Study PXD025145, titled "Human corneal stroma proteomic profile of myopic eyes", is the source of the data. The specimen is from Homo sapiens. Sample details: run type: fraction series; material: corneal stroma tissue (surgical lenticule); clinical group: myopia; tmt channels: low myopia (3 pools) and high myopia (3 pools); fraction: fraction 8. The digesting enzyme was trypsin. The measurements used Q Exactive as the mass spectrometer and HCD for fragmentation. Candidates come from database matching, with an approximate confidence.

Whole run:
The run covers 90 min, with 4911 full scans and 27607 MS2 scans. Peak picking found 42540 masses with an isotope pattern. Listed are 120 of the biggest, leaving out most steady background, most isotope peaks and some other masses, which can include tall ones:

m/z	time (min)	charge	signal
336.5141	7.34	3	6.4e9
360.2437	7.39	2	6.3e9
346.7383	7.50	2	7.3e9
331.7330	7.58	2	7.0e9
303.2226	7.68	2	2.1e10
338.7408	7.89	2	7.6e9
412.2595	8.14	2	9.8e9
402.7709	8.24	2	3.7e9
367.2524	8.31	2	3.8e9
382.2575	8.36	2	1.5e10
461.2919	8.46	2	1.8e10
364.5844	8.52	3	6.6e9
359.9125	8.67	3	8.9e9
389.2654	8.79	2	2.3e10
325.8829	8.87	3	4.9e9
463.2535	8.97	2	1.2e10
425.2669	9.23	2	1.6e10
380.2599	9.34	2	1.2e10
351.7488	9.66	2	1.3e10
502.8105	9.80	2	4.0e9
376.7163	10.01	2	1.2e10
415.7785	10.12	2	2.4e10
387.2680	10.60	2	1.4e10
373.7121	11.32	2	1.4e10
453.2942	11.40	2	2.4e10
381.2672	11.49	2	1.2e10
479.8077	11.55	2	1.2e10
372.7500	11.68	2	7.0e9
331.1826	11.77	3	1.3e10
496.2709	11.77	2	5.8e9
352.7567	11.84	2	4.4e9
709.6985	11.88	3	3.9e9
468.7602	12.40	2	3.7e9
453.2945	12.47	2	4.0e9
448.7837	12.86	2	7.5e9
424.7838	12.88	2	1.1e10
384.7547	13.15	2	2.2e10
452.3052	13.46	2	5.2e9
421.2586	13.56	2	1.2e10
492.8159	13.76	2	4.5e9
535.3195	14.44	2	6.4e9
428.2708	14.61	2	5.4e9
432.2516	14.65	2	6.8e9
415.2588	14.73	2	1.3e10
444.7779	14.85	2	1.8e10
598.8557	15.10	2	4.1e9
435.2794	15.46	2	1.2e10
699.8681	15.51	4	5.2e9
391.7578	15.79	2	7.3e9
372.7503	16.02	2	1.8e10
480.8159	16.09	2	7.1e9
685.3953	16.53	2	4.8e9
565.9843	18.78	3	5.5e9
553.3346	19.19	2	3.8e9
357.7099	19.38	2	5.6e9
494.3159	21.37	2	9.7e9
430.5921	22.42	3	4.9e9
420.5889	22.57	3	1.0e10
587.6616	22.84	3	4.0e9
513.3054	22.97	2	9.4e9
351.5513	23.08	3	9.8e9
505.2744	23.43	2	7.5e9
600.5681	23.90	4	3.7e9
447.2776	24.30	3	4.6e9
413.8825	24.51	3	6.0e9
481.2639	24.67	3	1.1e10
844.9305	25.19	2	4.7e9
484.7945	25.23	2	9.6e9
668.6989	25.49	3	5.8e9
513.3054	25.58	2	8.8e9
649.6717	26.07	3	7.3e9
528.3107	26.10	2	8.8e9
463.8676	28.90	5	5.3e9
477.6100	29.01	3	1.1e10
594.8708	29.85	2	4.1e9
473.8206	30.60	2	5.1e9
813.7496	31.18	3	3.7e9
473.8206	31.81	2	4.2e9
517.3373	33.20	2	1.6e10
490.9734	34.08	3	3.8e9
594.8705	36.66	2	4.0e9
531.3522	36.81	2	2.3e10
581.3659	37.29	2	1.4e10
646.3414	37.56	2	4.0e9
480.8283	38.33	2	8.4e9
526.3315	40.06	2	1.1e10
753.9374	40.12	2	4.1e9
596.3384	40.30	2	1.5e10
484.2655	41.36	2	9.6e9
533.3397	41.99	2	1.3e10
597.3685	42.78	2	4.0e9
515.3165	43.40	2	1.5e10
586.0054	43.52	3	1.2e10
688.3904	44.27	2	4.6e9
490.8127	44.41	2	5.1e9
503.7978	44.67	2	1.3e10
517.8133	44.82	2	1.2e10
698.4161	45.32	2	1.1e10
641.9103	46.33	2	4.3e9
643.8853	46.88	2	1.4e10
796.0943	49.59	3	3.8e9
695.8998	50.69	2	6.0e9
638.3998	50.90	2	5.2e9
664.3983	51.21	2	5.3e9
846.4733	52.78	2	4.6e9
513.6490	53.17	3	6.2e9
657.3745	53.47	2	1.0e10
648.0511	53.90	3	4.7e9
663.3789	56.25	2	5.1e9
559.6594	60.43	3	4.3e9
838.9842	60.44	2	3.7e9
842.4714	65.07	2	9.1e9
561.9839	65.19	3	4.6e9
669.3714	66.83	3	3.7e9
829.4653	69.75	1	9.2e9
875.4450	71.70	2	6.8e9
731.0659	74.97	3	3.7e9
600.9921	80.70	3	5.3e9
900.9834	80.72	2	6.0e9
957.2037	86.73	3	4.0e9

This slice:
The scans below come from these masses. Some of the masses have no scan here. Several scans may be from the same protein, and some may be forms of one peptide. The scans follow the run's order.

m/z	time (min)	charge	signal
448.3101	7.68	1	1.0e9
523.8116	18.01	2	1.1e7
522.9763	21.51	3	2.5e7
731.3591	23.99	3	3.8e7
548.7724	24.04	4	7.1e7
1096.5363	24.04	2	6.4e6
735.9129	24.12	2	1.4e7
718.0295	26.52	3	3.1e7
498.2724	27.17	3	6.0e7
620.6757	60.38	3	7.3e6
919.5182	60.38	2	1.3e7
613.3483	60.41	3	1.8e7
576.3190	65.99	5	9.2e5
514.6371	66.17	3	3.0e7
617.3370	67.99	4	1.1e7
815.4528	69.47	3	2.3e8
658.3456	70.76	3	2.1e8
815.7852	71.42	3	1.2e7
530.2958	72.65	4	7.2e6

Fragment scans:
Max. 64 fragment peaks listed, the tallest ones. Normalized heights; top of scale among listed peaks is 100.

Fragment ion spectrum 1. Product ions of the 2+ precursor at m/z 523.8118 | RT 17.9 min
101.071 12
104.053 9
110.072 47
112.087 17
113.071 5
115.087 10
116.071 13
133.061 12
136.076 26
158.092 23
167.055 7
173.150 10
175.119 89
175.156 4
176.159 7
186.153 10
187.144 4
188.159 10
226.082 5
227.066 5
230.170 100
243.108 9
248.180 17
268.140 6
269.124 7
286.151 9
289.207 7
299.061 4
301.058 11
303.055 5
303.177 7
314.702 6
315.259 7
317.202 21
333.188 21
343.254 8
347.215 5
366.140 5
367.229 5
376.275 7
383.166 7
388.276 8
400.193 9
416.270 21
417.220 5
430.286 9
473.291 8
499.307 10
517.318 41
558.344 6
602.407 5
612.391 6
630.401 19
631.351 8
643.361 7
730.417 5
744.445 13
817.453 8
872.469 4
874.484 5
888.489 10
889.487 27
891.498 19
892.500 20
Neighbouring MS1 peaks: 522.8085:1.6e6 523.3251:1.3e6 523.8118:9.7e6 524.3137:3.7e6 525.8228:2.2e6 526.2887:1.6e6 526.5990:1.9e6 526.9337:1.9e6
Matched peaks: y1 +R 175.119, y2 +Q 303.177, y3 +N 417.220, y5 +TL 631.351, y6 +V 730.417, b1 +[+229.1629]-S 317.202, b2 +V 416.270, b3 +T 517.318, b4 +L 630.401, b5 +N 744.445, y1-NH3 158.092, y2-NH3 286.151, y3-NH3 400.193, b3-H2O 499.307, b4-H2O 612.391, a1 289.207, a2 388.276, a4 602.407, imm Q 101.071, imm R-NH3 112.087, whole tag 230.170
Likeliest peptide: [+229.1629]-SVTLNQR
Probability correct: 0.98

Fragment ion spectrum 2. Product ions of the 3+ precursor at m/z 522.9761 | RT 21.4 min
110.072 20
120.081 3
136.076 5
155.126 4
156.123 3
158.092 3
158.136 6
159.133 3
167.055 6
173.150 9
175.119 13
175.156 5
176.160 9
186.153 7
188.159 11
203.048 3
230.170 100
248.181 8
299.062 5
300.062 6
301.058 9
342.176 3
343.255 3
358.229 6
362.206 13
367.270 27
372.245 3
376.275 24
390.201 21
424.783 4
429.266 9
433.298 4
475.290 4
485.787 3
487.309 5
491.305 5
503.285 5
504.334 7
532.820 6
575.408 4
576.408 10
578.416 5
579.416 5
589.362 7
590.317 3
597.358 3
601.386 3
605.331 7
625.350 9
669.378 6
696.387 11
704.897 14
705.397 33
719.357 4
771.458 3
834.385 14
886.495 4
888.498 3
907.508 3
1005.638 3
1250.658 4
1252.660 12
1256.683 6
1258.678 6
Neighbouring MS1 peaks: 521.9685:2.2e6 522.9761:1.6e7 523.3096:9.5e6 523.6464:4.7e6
Matched peaks: y1 +K[+229.1629] 376.275, y2(2+) +K[+229.1629] 367.270, y3(2+) +D 424.783, y5(2+) +SE 532.820, y6(2+) +L 589.362, b1 +[+229.1629]-C[+57.0215] 390.201, b2 +L 503.285, b3 +S 590.317, b4 +E 719.357, b5 +D 834.385, a1 362.206, a2 475.290, whole tag 230.170
Likeliest peptide: [+229.1629]-C[+57.0215]LSEDK[+229.1629]K[+229.1629]
Probability correct: 0.99

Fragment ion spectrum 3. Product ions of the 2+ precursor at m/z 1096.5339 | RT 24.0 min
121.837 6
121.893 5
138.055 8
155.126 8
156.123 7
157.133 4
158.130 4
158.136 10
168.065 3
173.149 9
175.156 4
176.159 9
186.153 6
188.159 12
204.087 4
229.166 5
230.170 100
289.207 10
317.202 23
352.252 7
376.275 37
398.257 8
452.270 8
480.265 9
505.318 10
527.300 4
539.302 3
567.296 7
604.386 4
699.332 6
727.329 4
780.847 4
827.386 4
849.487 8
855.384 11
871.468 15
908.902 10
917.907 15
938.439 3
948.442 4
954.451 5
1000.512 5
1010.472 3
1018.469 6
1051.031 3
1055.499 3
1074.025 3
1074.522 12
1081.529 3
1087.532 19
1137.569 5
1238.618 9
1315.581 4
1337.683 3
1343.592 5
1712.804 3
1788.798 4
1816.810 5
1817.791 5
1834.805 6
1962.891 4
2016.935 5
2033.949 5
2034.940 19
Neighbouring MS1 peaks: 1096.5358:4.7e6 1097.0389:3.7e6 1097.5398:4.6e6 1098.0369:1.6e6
Matched peaks: y1 +K[+229.1629] 376.275, y2 +E 505.318, y3 +V 604.386, y6 +GST 849.487, y7 +E[+21.9819] 1000.512, y8 +H 1137.569, y9 +T 1238.618, y10 +V 1337.683, y13 +SC[+57.0215]Q 1712.804, y14(2+) +Y 938.439, b1 +[+229.1629]-S 317.202, b2 +Y 480.265, b3 +S 567.296, b4 +C[+57.0215] 727.329, b5 +Q 855.384, b6 +V 954.451, b7 +T 1055.499, b9 +HE[+21.9819] 1343.592, b14 1816.810, b14(2+) 908.902, a1 289.207, a2 452.270, a3 539.302, a4 699.332, a5 827.386, a9 1315.581, a14 1788.798, parent-H2O(2+) 1087.532, whole tag 230.170
Likeliest peptide: [+229.1629]-SYSC[+57.0215]QVTHEGSTVEK[+229.1629] plus a sodium ion in place of a proton (+21.982 Da), site not determined
Probability correct: 0.90

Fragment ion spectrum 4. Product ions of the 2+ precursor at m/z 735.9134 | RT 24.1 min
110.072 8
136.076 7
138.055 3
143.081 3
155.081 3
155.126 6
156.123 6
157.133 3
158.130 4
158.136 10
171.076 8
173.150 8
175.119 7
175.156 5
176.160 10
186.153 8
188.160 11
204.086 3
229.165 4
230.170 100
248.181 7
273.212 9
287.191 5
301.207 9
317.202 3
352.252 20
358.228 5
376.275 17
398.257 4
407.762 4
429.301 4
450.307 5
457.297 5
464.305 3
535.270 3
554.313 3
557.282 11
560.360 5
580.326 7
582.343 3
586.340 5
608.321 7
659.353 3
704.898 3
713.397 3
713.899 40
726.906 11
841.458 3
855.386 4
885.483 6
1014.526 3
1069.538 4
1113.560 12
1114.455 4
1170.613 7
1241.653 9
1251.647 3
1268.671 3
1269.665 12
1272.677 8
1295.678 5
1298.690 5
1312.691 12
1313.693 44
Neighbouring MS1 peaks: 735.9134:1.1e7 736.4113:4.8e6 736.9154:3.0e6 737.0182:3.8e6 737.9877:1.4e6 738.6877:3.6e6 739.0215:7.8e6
Matched peaks: y1 +K[+229.1629] 376.275, y3 +PS 560.360, y7 1014.526, y9 +GV 1170.613, b1 +[+229.1629]-A 301.207, b2 +G 358.228, b3 +V 457.297, b4 +E[+21.9819] 608.321, a1 273.212, a3 429.301, a4 580.326, parent-H2O(2+) 726.906, whole tag 230.170
Likeliest peptide: [+229.1629]-AGVETTTPSK[+229.1629] + a sodium ion in place of a proton (+21.982 Da) (site open)
Probability correct: 0.40

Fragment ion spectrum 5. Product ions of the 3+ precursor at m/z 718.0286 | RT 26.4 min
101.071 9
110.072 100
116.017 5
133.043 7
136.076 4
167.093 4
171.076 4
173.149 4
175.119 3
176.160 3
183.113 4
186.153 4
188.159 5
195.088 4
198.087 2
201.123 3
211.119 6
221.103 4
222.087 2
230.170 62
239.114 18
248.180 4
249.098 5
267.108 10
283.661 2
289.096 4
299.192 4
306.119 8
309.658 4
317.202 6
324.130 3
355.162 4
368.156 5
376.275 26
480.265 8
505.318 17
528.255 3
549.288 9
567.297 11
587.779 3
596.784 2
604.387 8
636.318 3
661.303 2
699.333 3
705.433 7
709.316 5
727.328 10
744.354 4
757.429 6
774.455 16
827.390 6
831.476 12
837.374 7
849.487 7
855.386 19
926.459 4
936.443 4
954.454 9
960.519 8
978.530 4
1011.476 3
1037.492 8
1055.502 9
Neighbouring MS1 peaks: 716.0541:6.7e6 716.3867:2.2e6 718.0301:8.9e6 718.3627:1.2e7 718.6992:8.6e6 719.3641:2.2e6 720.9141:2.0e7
Against scan 3, the neutral mass is about 39.99 Da lighter. Recurring here: that scan's b3, b4, b5, b6, b7, y1, y2 and y3. Shifted by that mass: scan 3's y7 to 960.519.
Matched peaks: y1 +K[+229.1629] 376.275, y2 +E 505.318, y3 +V 604.387, y4 +T 705.433, y5 +S[-18.0106] 774.455, y6 +G 831.476, y7 +E 960.519, y8(2+) +H 549.288, b1 +[+229.1629]-S 317.202, b2 +Y 480.265, b3 +S 567.297, b4 +C[+57.0215] 727.328, b5 +Q 855.386, b6 +V 954.454, b7 +T 1055.502, b8(2+) +H 596.784, b9(2+) +E 661.303, y5-NH3 757.429, b4-H2O 709.316, b5-H2O 837.374, b6-H2O 936.443, b7-H2O 1037.492, b8-H2O(2+) 587.779, a4 699.333, a5 827.390, a6 926.459, internal-S[-18.0106]T 171.076, internal-VT-H2O 183.113, internal-VT 201.123, internal-TH-CO 211.119, internal-TH-H2O 221.103, internal-TH 239.114, internal-HE-H2O 249.098, internal-HE 267.108, internal-C[+57.0215]Q 289.096, internal-HEG-H2O 306.119, internal-HEG 324.130, internal-THE 368.156, imm Q 101.071, imm H 110.072, imm C(cam) 133.043, imm Y 136.076, whole tag 230.170
Likeliest peptide: [+229.1629]-SYSC[+57.0215]QVTHEGS[-18.0106]TVEK[+229.1629]
Probability correct: 0.85

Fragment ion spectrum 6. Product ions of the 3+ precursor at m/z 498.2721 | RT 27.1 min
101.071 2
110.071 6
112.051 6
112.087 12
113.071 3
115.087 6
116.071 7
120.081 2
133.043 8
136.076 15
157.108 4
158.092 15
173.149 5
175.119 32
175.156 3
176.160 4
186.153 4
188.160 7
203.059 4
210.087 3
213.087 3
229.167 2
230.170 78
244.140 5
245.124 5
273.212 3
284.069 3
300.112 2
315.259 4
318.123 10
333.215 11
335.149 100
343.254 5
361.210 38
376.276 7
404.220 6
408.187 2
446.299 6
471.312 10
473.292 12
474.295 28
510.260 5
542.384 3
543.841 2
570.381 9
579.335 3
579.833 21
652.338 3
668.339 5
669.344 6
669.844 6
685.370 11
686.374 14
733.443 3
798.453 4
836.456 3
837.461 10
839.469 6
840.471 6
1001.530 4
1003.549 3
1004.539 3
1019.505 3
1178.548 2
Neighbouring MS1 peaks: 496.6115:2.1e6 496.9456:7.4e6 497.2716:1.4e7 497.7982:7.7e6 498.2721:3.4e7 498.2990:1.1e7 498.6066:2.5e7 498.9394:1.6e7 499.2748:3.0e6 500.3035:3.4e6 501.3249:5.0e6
Matched peaks: y1 +R 175.119, y2 +C[+57.0215] 335.149, y4(2+) +K[+229.1629]D 404.220, y6 +PD 1019.505, y6(2+) 510.260, b1 +[+229.1629]-M 361.210, b2 +L 474.295, b4 +PD 686.374, b6(2+) +K[+229.1629]D 579.833, y1-H2O 157.108, y1-NH3 158.092, y2-NH3 318.123, a1 333.215, a2 446.299, internal-PD 213.087, internal-DK[+229.1629] 473.292, internal-PDK[+229.1629]D 685.370, imm R-NH3 112.087, imm C(cam) 133.043, whole tag 230.170
Likeliest peptide: [+229.1629]-MLPDK[+229.1629]DC[+57.0215]R
Probability correct: 0.95

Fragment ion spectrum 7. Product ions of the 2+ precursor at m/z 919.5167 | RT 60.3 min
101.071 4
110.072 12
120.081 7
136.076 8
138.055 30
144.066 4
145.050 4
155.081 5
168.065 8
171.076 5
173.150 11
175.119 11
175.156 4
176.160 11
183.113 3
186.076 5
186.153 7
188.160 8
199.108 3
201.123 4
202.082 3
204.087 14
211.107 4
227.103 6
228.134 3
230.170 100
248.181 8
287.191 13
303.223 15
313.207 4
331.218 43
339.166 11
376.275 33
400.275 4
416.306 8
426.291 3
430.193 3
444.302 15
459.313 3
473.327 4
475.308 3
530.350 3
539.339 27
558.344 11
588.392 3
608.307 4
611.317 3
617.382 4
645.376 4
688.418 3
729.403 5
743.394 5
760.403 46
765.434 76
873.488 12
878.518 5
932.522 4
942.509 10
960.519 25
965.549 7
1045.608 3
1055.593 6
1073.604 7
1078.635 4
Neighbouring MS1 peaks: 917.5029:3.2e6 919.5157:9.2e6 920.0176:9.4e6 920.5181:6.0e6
Matched peaks: y1 +K[+229.1629] 376.275, y2 +Y 539.339, y4 +PE 765.434, y5 +I 878.518, y6 +S 965.549, y7 +I 1078.635, b1 +[+229.1629]-T 331.218, b2 +I 444.302, b3 +N 558.344, b4 +S 645.376, b5 +D 760.403, b6 +I 873.488, b7 +S 960.519, b8 +I 1073.604, b2-H2O 426.291, b7-H2O 942.509, b8-H2O 1055.593, a1 303.223, a2 416.306, a3 530.350, a4 617.382, a7 932.522, a8 1045.608, internal-IS-H2O 183.113, internal-PE-CO 199.108, internal-IS 201.123, internal-NS 202.082, internal-PE 227.103, internal-IN 228.134, internal-INSD 430.193, imm Y 136.076, whole tag 230.170
Likeliest peptide: [+229.1629]-TINSDISIPEYK[+229.1629]
Probability correct: 0.99

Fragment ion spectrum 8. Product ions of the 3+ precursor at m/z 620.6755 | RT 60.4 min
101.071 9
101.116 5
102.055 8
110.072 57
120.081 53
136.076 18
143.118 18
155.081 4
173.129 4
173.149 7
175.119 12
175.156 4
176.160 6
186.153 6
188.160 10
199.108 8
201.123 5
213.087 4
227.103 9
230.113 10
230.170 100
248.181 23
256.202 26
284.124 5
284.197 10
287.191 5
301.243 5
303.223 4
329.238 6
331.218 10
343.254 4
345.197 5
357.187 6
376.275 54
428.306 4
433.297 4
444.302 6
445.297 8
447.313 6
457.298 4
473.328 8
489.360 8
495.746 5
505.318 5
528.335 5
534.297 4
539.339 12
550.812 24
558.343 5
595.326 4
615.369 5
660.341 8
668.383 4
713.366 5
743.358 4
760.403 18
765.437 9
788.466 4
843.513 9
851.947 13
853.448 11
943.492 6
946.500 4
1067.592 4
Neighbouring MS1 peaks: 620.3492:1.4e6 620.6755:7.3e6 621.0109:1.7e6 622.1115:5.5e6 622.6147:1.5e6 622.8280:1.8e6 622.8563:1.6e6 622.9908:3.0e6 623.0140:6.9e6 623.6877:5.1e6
Matched peaks: nothing assigned
Likeliest peptide: no reliable match

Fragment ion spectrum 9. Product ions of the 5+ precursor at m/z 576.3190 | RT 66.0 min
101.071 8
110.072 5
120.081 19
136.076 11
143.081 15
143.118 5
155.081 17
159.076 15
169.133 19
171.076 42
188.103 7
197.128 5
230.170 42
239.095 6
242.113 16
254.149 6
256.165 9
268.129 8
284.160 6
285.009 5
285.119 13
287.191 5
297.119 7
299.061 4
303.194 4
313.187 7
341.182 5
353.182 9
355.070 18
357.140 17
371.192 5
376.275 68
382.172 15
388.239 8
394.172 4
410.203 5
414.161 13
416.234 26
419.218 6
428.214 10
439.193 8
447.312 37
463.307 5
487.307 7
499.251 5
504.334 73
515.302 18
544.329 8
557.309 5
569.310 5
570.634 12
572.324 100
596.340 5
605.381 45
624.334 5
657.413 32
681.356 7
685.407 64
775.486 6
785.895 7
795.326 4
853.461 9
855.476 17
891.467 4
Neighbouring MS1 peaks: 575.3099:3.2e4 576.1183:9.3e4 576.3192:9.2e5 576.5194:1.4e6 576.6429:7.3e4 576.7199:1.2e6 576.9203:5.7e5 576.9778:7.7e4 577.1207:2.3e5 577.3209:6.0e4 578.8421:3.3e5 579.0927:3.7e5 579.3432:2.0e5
Matched peaks: nothing assigned
Likeliest peptide: no reliable match

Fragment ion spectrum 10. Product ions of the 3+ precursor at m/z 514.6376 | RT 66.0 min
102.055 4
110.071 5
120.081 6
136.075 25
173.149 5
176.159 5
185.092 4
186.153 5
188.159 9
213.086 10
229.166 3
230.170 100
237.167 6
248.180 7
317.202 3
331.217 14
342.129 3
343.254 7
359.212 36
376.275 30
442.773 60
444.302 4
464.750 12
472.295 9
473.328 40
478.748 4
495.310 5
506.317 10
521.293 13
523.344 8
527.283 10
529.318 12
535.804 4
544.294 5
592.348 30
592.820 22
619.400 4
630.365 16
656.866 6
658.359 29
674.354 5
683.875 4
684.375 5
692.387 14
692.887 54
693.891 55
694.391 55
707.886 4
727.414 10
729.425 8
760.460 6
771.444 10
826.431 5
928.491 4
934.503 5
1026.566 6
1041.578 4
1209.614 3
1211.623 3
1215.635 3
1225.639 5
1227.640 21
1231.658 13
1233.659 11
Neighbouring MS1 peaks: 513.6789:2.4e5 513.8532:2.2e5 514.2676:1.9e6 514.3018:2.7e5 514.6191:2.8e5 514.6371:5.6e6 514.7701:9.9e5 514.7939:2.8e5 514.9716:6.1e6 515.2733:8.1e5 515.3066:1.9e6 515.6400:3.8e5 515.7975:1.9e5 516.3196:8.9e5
Matched peaks: nothing assigned
Likeliest peptide: unidentified

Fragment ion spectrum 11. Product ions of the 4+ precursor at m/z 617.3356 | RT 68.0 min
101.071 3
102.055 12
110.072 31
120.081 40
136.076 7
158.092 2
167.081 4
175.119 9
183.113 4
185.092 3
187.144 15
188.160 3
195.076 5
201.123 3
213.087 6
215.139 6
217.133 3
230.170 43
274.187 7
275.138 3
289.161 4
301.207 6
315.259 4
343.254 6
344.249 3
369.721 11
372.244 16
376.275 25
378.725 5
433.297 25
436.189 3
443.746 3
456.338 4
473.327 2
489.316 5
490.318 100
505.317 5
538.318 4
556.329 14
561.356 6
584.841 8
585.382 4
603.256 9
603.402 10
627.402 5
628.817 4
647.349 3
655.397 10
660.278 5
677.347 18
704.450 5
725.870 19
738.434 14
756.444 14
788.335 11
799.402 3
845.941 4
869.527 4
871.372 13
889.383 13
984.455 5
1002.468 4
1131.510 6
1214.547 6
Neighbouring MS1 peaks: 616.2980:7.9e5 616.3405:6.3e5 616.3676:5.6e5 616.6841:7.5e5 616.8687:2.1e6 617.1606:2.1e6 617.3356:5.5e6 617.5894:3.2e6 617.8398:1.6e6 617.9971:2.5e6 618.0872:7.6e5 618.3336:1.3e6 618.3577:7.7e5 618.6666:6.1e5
Matched peaks: y1 +K[+229.1629] 376.275, y2 +N 490.318, y3 +A 561.356, y9(2+) 628.817, y10(2+) +P 677.347, y11(2+) +P 725.870, y12(2+) +F 799.402, b1 +[+229.1629]-A 301.207, b2 +A 372.244, b4 +PS 556.329, b5 +V 655.397, b6 +T 756.444, b7 +L 869.527, b4-H2O 538.318, b6-H2O 738.434, a2 344.249, a5 627.402, internal-PS-H2O 167.081, internal-VT-H2O 183.113, internal-PS 185.092, internal-TL-CO 187.144, internal-VT 201.123, internal-TL 215.139, imm Q 101.071, imm E 102.055, imm F 120.081, whole tag 230.170
Likeliest peptide: [+229.1629]-AAPSVTLFPPSSEELQANK[+229.1629] + a sodium ion in place of a proton (+21.982 Da) (site open)
Probability correct: 0.90

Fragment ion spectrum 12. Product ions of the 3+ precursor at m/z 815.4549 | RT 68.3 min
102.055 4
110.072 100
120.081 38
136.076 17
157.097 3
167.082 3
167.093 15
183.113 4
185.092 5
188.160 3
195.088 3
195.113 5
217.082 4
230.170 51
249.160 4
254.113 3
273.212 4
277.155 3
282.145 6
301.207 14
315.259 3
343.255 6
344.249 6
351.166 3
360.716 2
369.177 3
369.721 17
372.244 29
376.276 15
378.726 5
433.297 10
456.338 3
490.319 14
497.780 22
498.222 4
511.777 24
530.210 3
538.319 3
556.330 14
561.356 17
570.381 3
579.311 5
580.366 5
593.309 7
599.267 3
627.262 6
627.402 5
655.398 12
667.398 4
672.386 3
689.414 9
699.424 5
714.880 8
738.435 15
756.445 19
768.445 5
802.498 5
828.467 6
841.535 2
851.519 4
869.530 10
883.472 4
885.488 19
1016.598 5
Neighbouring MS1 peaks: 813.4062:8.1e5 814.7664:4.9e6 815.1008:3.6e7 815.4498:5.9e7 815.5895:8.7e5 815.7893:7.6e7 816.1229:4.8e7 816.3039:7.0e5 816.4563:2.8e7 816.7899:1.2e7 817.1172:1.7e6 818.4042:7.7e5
Compared with scan 11, the neutral mass is about 21.97 Da lighter. Shared peaks include that scan's b2, b4, b5, b6, b7, y1, y2 and y3. Moved by the same mass, divided by the ion's charge: scan 11's y11(2+) to 714.880.
Matched peaks: y1 +K[+229.1629] 376.276, y2 +N 490.319, y3 +A 561.356, y4 +Q 689.414, y5 +L 802.498, y11(2+) 714.880, b1 +[+229.1629]-A 301.207, b2 +A 372.244, b4 +PS 556.330, b5 +V 655.398, b6 +T 756.445, b7 +L 869.530, b8 +F 1016.598, y4-NH3 672.386, b4-H2O 538.319, b6-H2O 738.435, b7-H2O 851.519, a1 273.212, a2 344.249, a5 627.402, a7 841.535, internal-PPS 282.145, internal-PPSS 369.177, internal-PPSSE 498.222, internal-PSSEE 530.210, internal-PPSSEE 627.262, imm E 102.055, imm F 120.081, whole tag 230.170
Likeliest peptide: [+229.1629]-AAPSVTLFPPSSEELQANK[+229.1629]
Probability correct: 0.99

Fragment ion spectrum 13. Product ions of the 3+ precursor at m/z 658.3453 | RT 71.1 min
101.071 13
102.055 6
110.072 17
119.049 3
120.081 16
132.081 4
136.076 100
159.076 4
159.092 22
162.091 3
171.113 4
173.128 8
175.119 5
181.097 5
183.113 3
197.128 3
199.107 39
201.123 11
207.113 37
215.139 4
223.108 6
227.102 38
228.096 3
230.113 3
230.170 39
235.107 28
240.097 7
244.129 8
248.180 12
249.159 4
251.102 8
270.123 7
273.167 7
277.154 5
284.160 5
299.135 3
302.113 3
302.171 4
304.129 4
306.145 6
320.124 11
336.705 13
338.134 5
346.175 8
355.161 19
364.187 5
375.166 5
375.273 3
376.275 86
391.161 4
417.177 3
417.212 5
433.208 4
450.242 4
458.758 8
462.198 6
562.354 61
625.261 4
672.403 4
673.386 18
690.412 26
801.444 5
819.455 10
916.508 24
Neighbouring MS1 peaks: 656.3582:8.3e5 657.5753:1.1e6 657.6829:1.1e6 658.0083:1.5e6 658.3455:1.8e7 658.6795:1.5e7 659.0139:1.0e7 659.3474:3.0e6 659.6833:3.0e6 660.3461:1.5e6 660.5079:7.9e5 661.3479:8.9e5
Matched peaks: y1 +K[+229.1629] 376.275, y2 +W 562.354, y3 +Q 690.412, y4 +E 819.455, y5 +P 916.508, y5(2+) 458.758, b2 +YA 235.107, b3 +A 306.145, y2-NH3(2+) 273.167, y3-H2O 672.403, y3-NH3 673.386, y4-H2O 801.444, y5-NH3(2+) 450.242, b4-H2O 375.166, b5-H2O 462.198, b6-H2O 625.261, a2 207.113, internal-AS 159.076, internal-TP-CO 171.113, internal-LS-CO 173.128, internal-TP-H2O 181.097, internal-LS-H2O 183.113, internal-LT-H2O 197.128, internal-TP 199.107, internal-LS 201.123, internal-LT 215.139, internal-SY-CO 223.108, internal-PE 227.102, internal-AAS 230.113, internal-YL-CO 249.159, internal-SY 251.102, internal-YL 277.154, internal-SLT-H2O 284.160, internal-SLT 302.171, internal-SSY-H2O 320.124, internal-SSY 338.134, internal-SYL-H2O 346.175, internal-PEQ 355.161, internal-SYL 364.187, imm Q 101.071, imm E 102.055, imm Y 136.076, imm W 159.092, whole tag 230.170
Likeliest peptide: YAASSYLSLTPEQWK[+229.1629]
Probability correct: 0.99

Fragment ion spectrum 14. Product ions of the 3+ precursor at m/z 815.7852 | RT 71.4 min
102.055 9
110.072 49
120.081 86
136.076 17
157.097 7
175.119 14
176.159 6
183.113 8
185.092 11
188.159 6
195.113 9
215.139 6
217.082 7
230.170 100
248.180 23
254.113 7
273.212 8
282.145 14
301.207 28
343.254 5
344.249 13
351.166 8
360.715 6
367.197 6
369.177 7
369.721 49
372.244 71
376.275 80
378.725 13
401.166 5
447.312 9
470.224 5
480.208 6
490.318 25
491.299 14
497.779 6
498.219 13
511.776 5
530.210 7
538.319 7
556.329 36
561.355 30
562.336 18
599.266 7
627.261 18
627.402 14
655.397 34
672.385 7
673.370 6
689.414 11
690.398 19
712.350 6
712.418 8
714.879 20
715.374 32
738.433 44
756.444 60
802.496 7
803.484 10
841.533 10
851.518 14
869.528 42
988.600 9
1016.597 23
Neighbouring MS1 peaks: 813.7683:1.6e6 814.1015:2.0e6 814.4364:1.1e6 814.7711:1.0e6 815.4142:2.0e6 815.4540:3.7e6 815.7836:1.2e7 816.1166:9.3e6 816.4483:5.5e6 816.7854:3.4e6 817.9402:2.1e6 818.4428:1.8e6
Matched peaks: y1 +K[+229.1629] 376.275, y2 +N 490.318, y3 +A 561.355, y4 +Q 689.414, y5 +L 802.496, y11(2+) 714.879, b1 +[+229.1629]-A 301.207, b2 +A 372.244, b4 +PS 556.329, b5 +V 655.397, b6 +T 756.444, b7 +L 869.528, b8 +F 1016.597, y4-NH3 672.385, b4-H2O 538.319, b6-H2O 738.433, b7-H2O 851.518, a1 273.212, a2 344.249, a5 627.402, a7 841.533, a8 988.600, internal-PS-CO 157.097, internal-PS 185.092, internal-PP 195.113, internal-TL 215.139, internal-SE 217.082, internal-PPS 282.145, internal-PPSS 369.177, internal-PSSE 401.166, internal-PPSSE 498.219, internal-PSSEE 530.210, internal-PPSSEE 627.261, imm E 102.055, imm F 120.081, whole tag 230.170, y11(2+) 13C 715.374
Likeliest peptide: [+229.1629]-AAPSVTLFPPSSEELQANK[+229.1629] isolated at M+1
Probability correct: 0.75
Runners-up: [+229.1629]-AAPSVTLFPPSSEELQAN[+0.9840]K[+229.1629] 0.10

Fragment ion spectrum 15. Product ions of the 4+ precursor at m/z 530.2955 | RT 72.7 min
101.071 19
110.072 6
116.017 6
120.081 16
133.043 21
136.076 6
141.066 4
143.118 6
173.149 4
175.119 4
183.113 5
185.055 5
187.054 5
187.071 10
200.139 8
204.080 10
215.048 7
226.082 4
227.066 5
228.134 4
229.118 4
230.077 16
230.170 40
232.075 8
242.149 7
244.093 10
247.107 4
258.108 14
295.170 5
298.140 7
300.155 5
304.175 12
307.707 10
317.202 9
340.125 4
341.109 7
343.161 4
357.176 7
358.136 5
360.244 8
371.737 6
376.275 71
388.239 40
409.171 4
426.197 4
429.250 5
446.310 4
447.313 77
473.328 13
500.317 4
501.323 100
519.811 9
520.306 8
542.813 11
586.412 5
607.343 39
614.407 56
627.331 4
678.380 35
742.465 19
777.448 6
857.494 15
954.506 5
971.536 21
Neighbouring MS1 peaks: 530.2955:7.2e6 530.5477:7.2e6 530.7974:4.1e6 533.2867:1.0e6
Matched peaks: y1 +K[+229.1629] 376.275, y2 +A 447.313, y3 +C[+57.0215] 607.343, y3(2+) 304.175, y4 +A 678.380, y5 +V 777.448, b1 +[+229.1629]-S 317.202, b2 +A 388.239, b3 +L 501.323, b4 +L 614.407, b5 +Q 742.465, b6 +D 857.494, b7 +N 971.536, b7-NH3 954.506, a2 360.244, a3 473.328, a4 586.412, internal-AD 187.071, internal-NI-CO 200.139, internal-AC[+57.0215]-CO 204.080, internal-NI 228.134, internal-DN 230.077, internal-AC[+57.0215] 232.075, internal-LQ 242.149, internal-QD 244.093, internal-ADA 258.108, internal-IAD 300.155, internal-DNI 343.161, internal-LQD 357.176, internal-QDN 358.136, imm Q 101.071, imm C(cam) 133.043, whole tag 230.170
Likeliest peptide: [+229.1629]-SALLQDNIADAVAC[+57.0215]AK[+229.1629]
Probability correct: 0.99

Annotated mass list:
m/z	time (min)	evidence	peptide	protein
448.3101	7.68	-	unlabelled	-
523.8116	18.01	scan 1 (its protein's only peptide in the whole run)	[+229.1629]-SVTLNQR	MST1L (or a close relative) (rests on one peptide)
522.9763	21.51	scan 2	[+229.1629]-C[+57.0215]LSEDK[+229.1629]K[+229.1629]	CFL1
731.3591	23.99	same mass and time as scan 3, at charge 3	[+229.1629]-SYSC[+57.0215]QVTHEGSTVEK[+229.1629], carrying a sodium ion in place of a proton (+21.982 Da) at an undetermined site	IGLC2 (or a close relative)
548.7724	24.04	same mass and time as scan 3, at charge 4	[+229.1629]-SYSC[+57.0215]QVTHEGSTVEK[+229.1629] + a sodium ion in place of a proton (+21.982 Da) (site open)	IGLC2 (or a close relative)
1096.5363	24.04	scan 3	[+229.1629]-SYSC[+57.0215]QVTHEGSTVEK[+229.1629] with a sodium ion in place of a proton (+21.982 Da) (unlocalised)	IGLC2 (or a close relative)
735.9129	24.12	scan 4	[+229.1629]-AGVETTTPSK[+229.1629] plus a sodium ion in place of a proton (+21.982 Da), site not determined (only a guess)	IGLC2 (or a close relative), if the peptide is right
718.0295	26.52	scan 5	[+229.1629]-SYSC[+57.0215]QVTHEGS[-18.0106]TVEK[+229.1629]	IGLC2 (or a close relative)
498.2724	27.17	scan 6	[+229.1629]-MLPDK[+229.1629]DC[+57.0215]R	CFL1
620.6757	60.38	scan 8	unlabelled	-
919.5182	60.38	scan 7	[+229.1629]-TINSDISIPEYK[+229.1629]	SCGB2A1
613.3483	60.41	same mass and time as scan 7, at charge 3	[+229.1629]-TINSDISIPEYK[+229.1629]	SCGB2A1
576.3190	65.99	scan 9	unlabelled	-
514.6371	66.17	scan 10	unlabelled	-
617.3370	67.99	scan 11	[+229.1629]-AAPSVTLFPPSSEELQANK[+229.1629] + a sodium ion in place of a proton (+21.982 Da) (site open)	IGLC2 (or a close relative)
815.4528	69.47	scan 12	[+229.1629]-AAPSVTLFPPSSEELQANK[+229.1629]	IGLC2 (or a close relative)
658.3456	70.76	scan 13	YAASSYLSLTPEQWK[+229.1629]	IGLC2 (or a close relative)
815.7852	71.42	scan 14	[+229.1629]-AAPSVTLFPPSSEELQANK[+229.1629] isolated at M+1 (modification uncertain)	IGLC2 (or a close relative)
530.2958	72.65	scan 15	[+229.1629]-SALLQDNIADAVAC[+57.0215]AK[+229.1629]	LYZ

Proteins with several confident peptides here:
- Scans 2 and 6: 2 peptides of Cofilin-1 (CFL1, P23528). These scans cover residues 39-45 and 74-81 of its 166 residues.
- Scans 3, 5, 11, 12, 13 and 14: 3 peptides of Immunoglobulin lambda constant 2 (IGLC2, P0DOY2). These scans cover residues 5-23, 66-80 and 84-98 of its 106 residues. Each could also come from a close relative. Scan 4 may belong here too.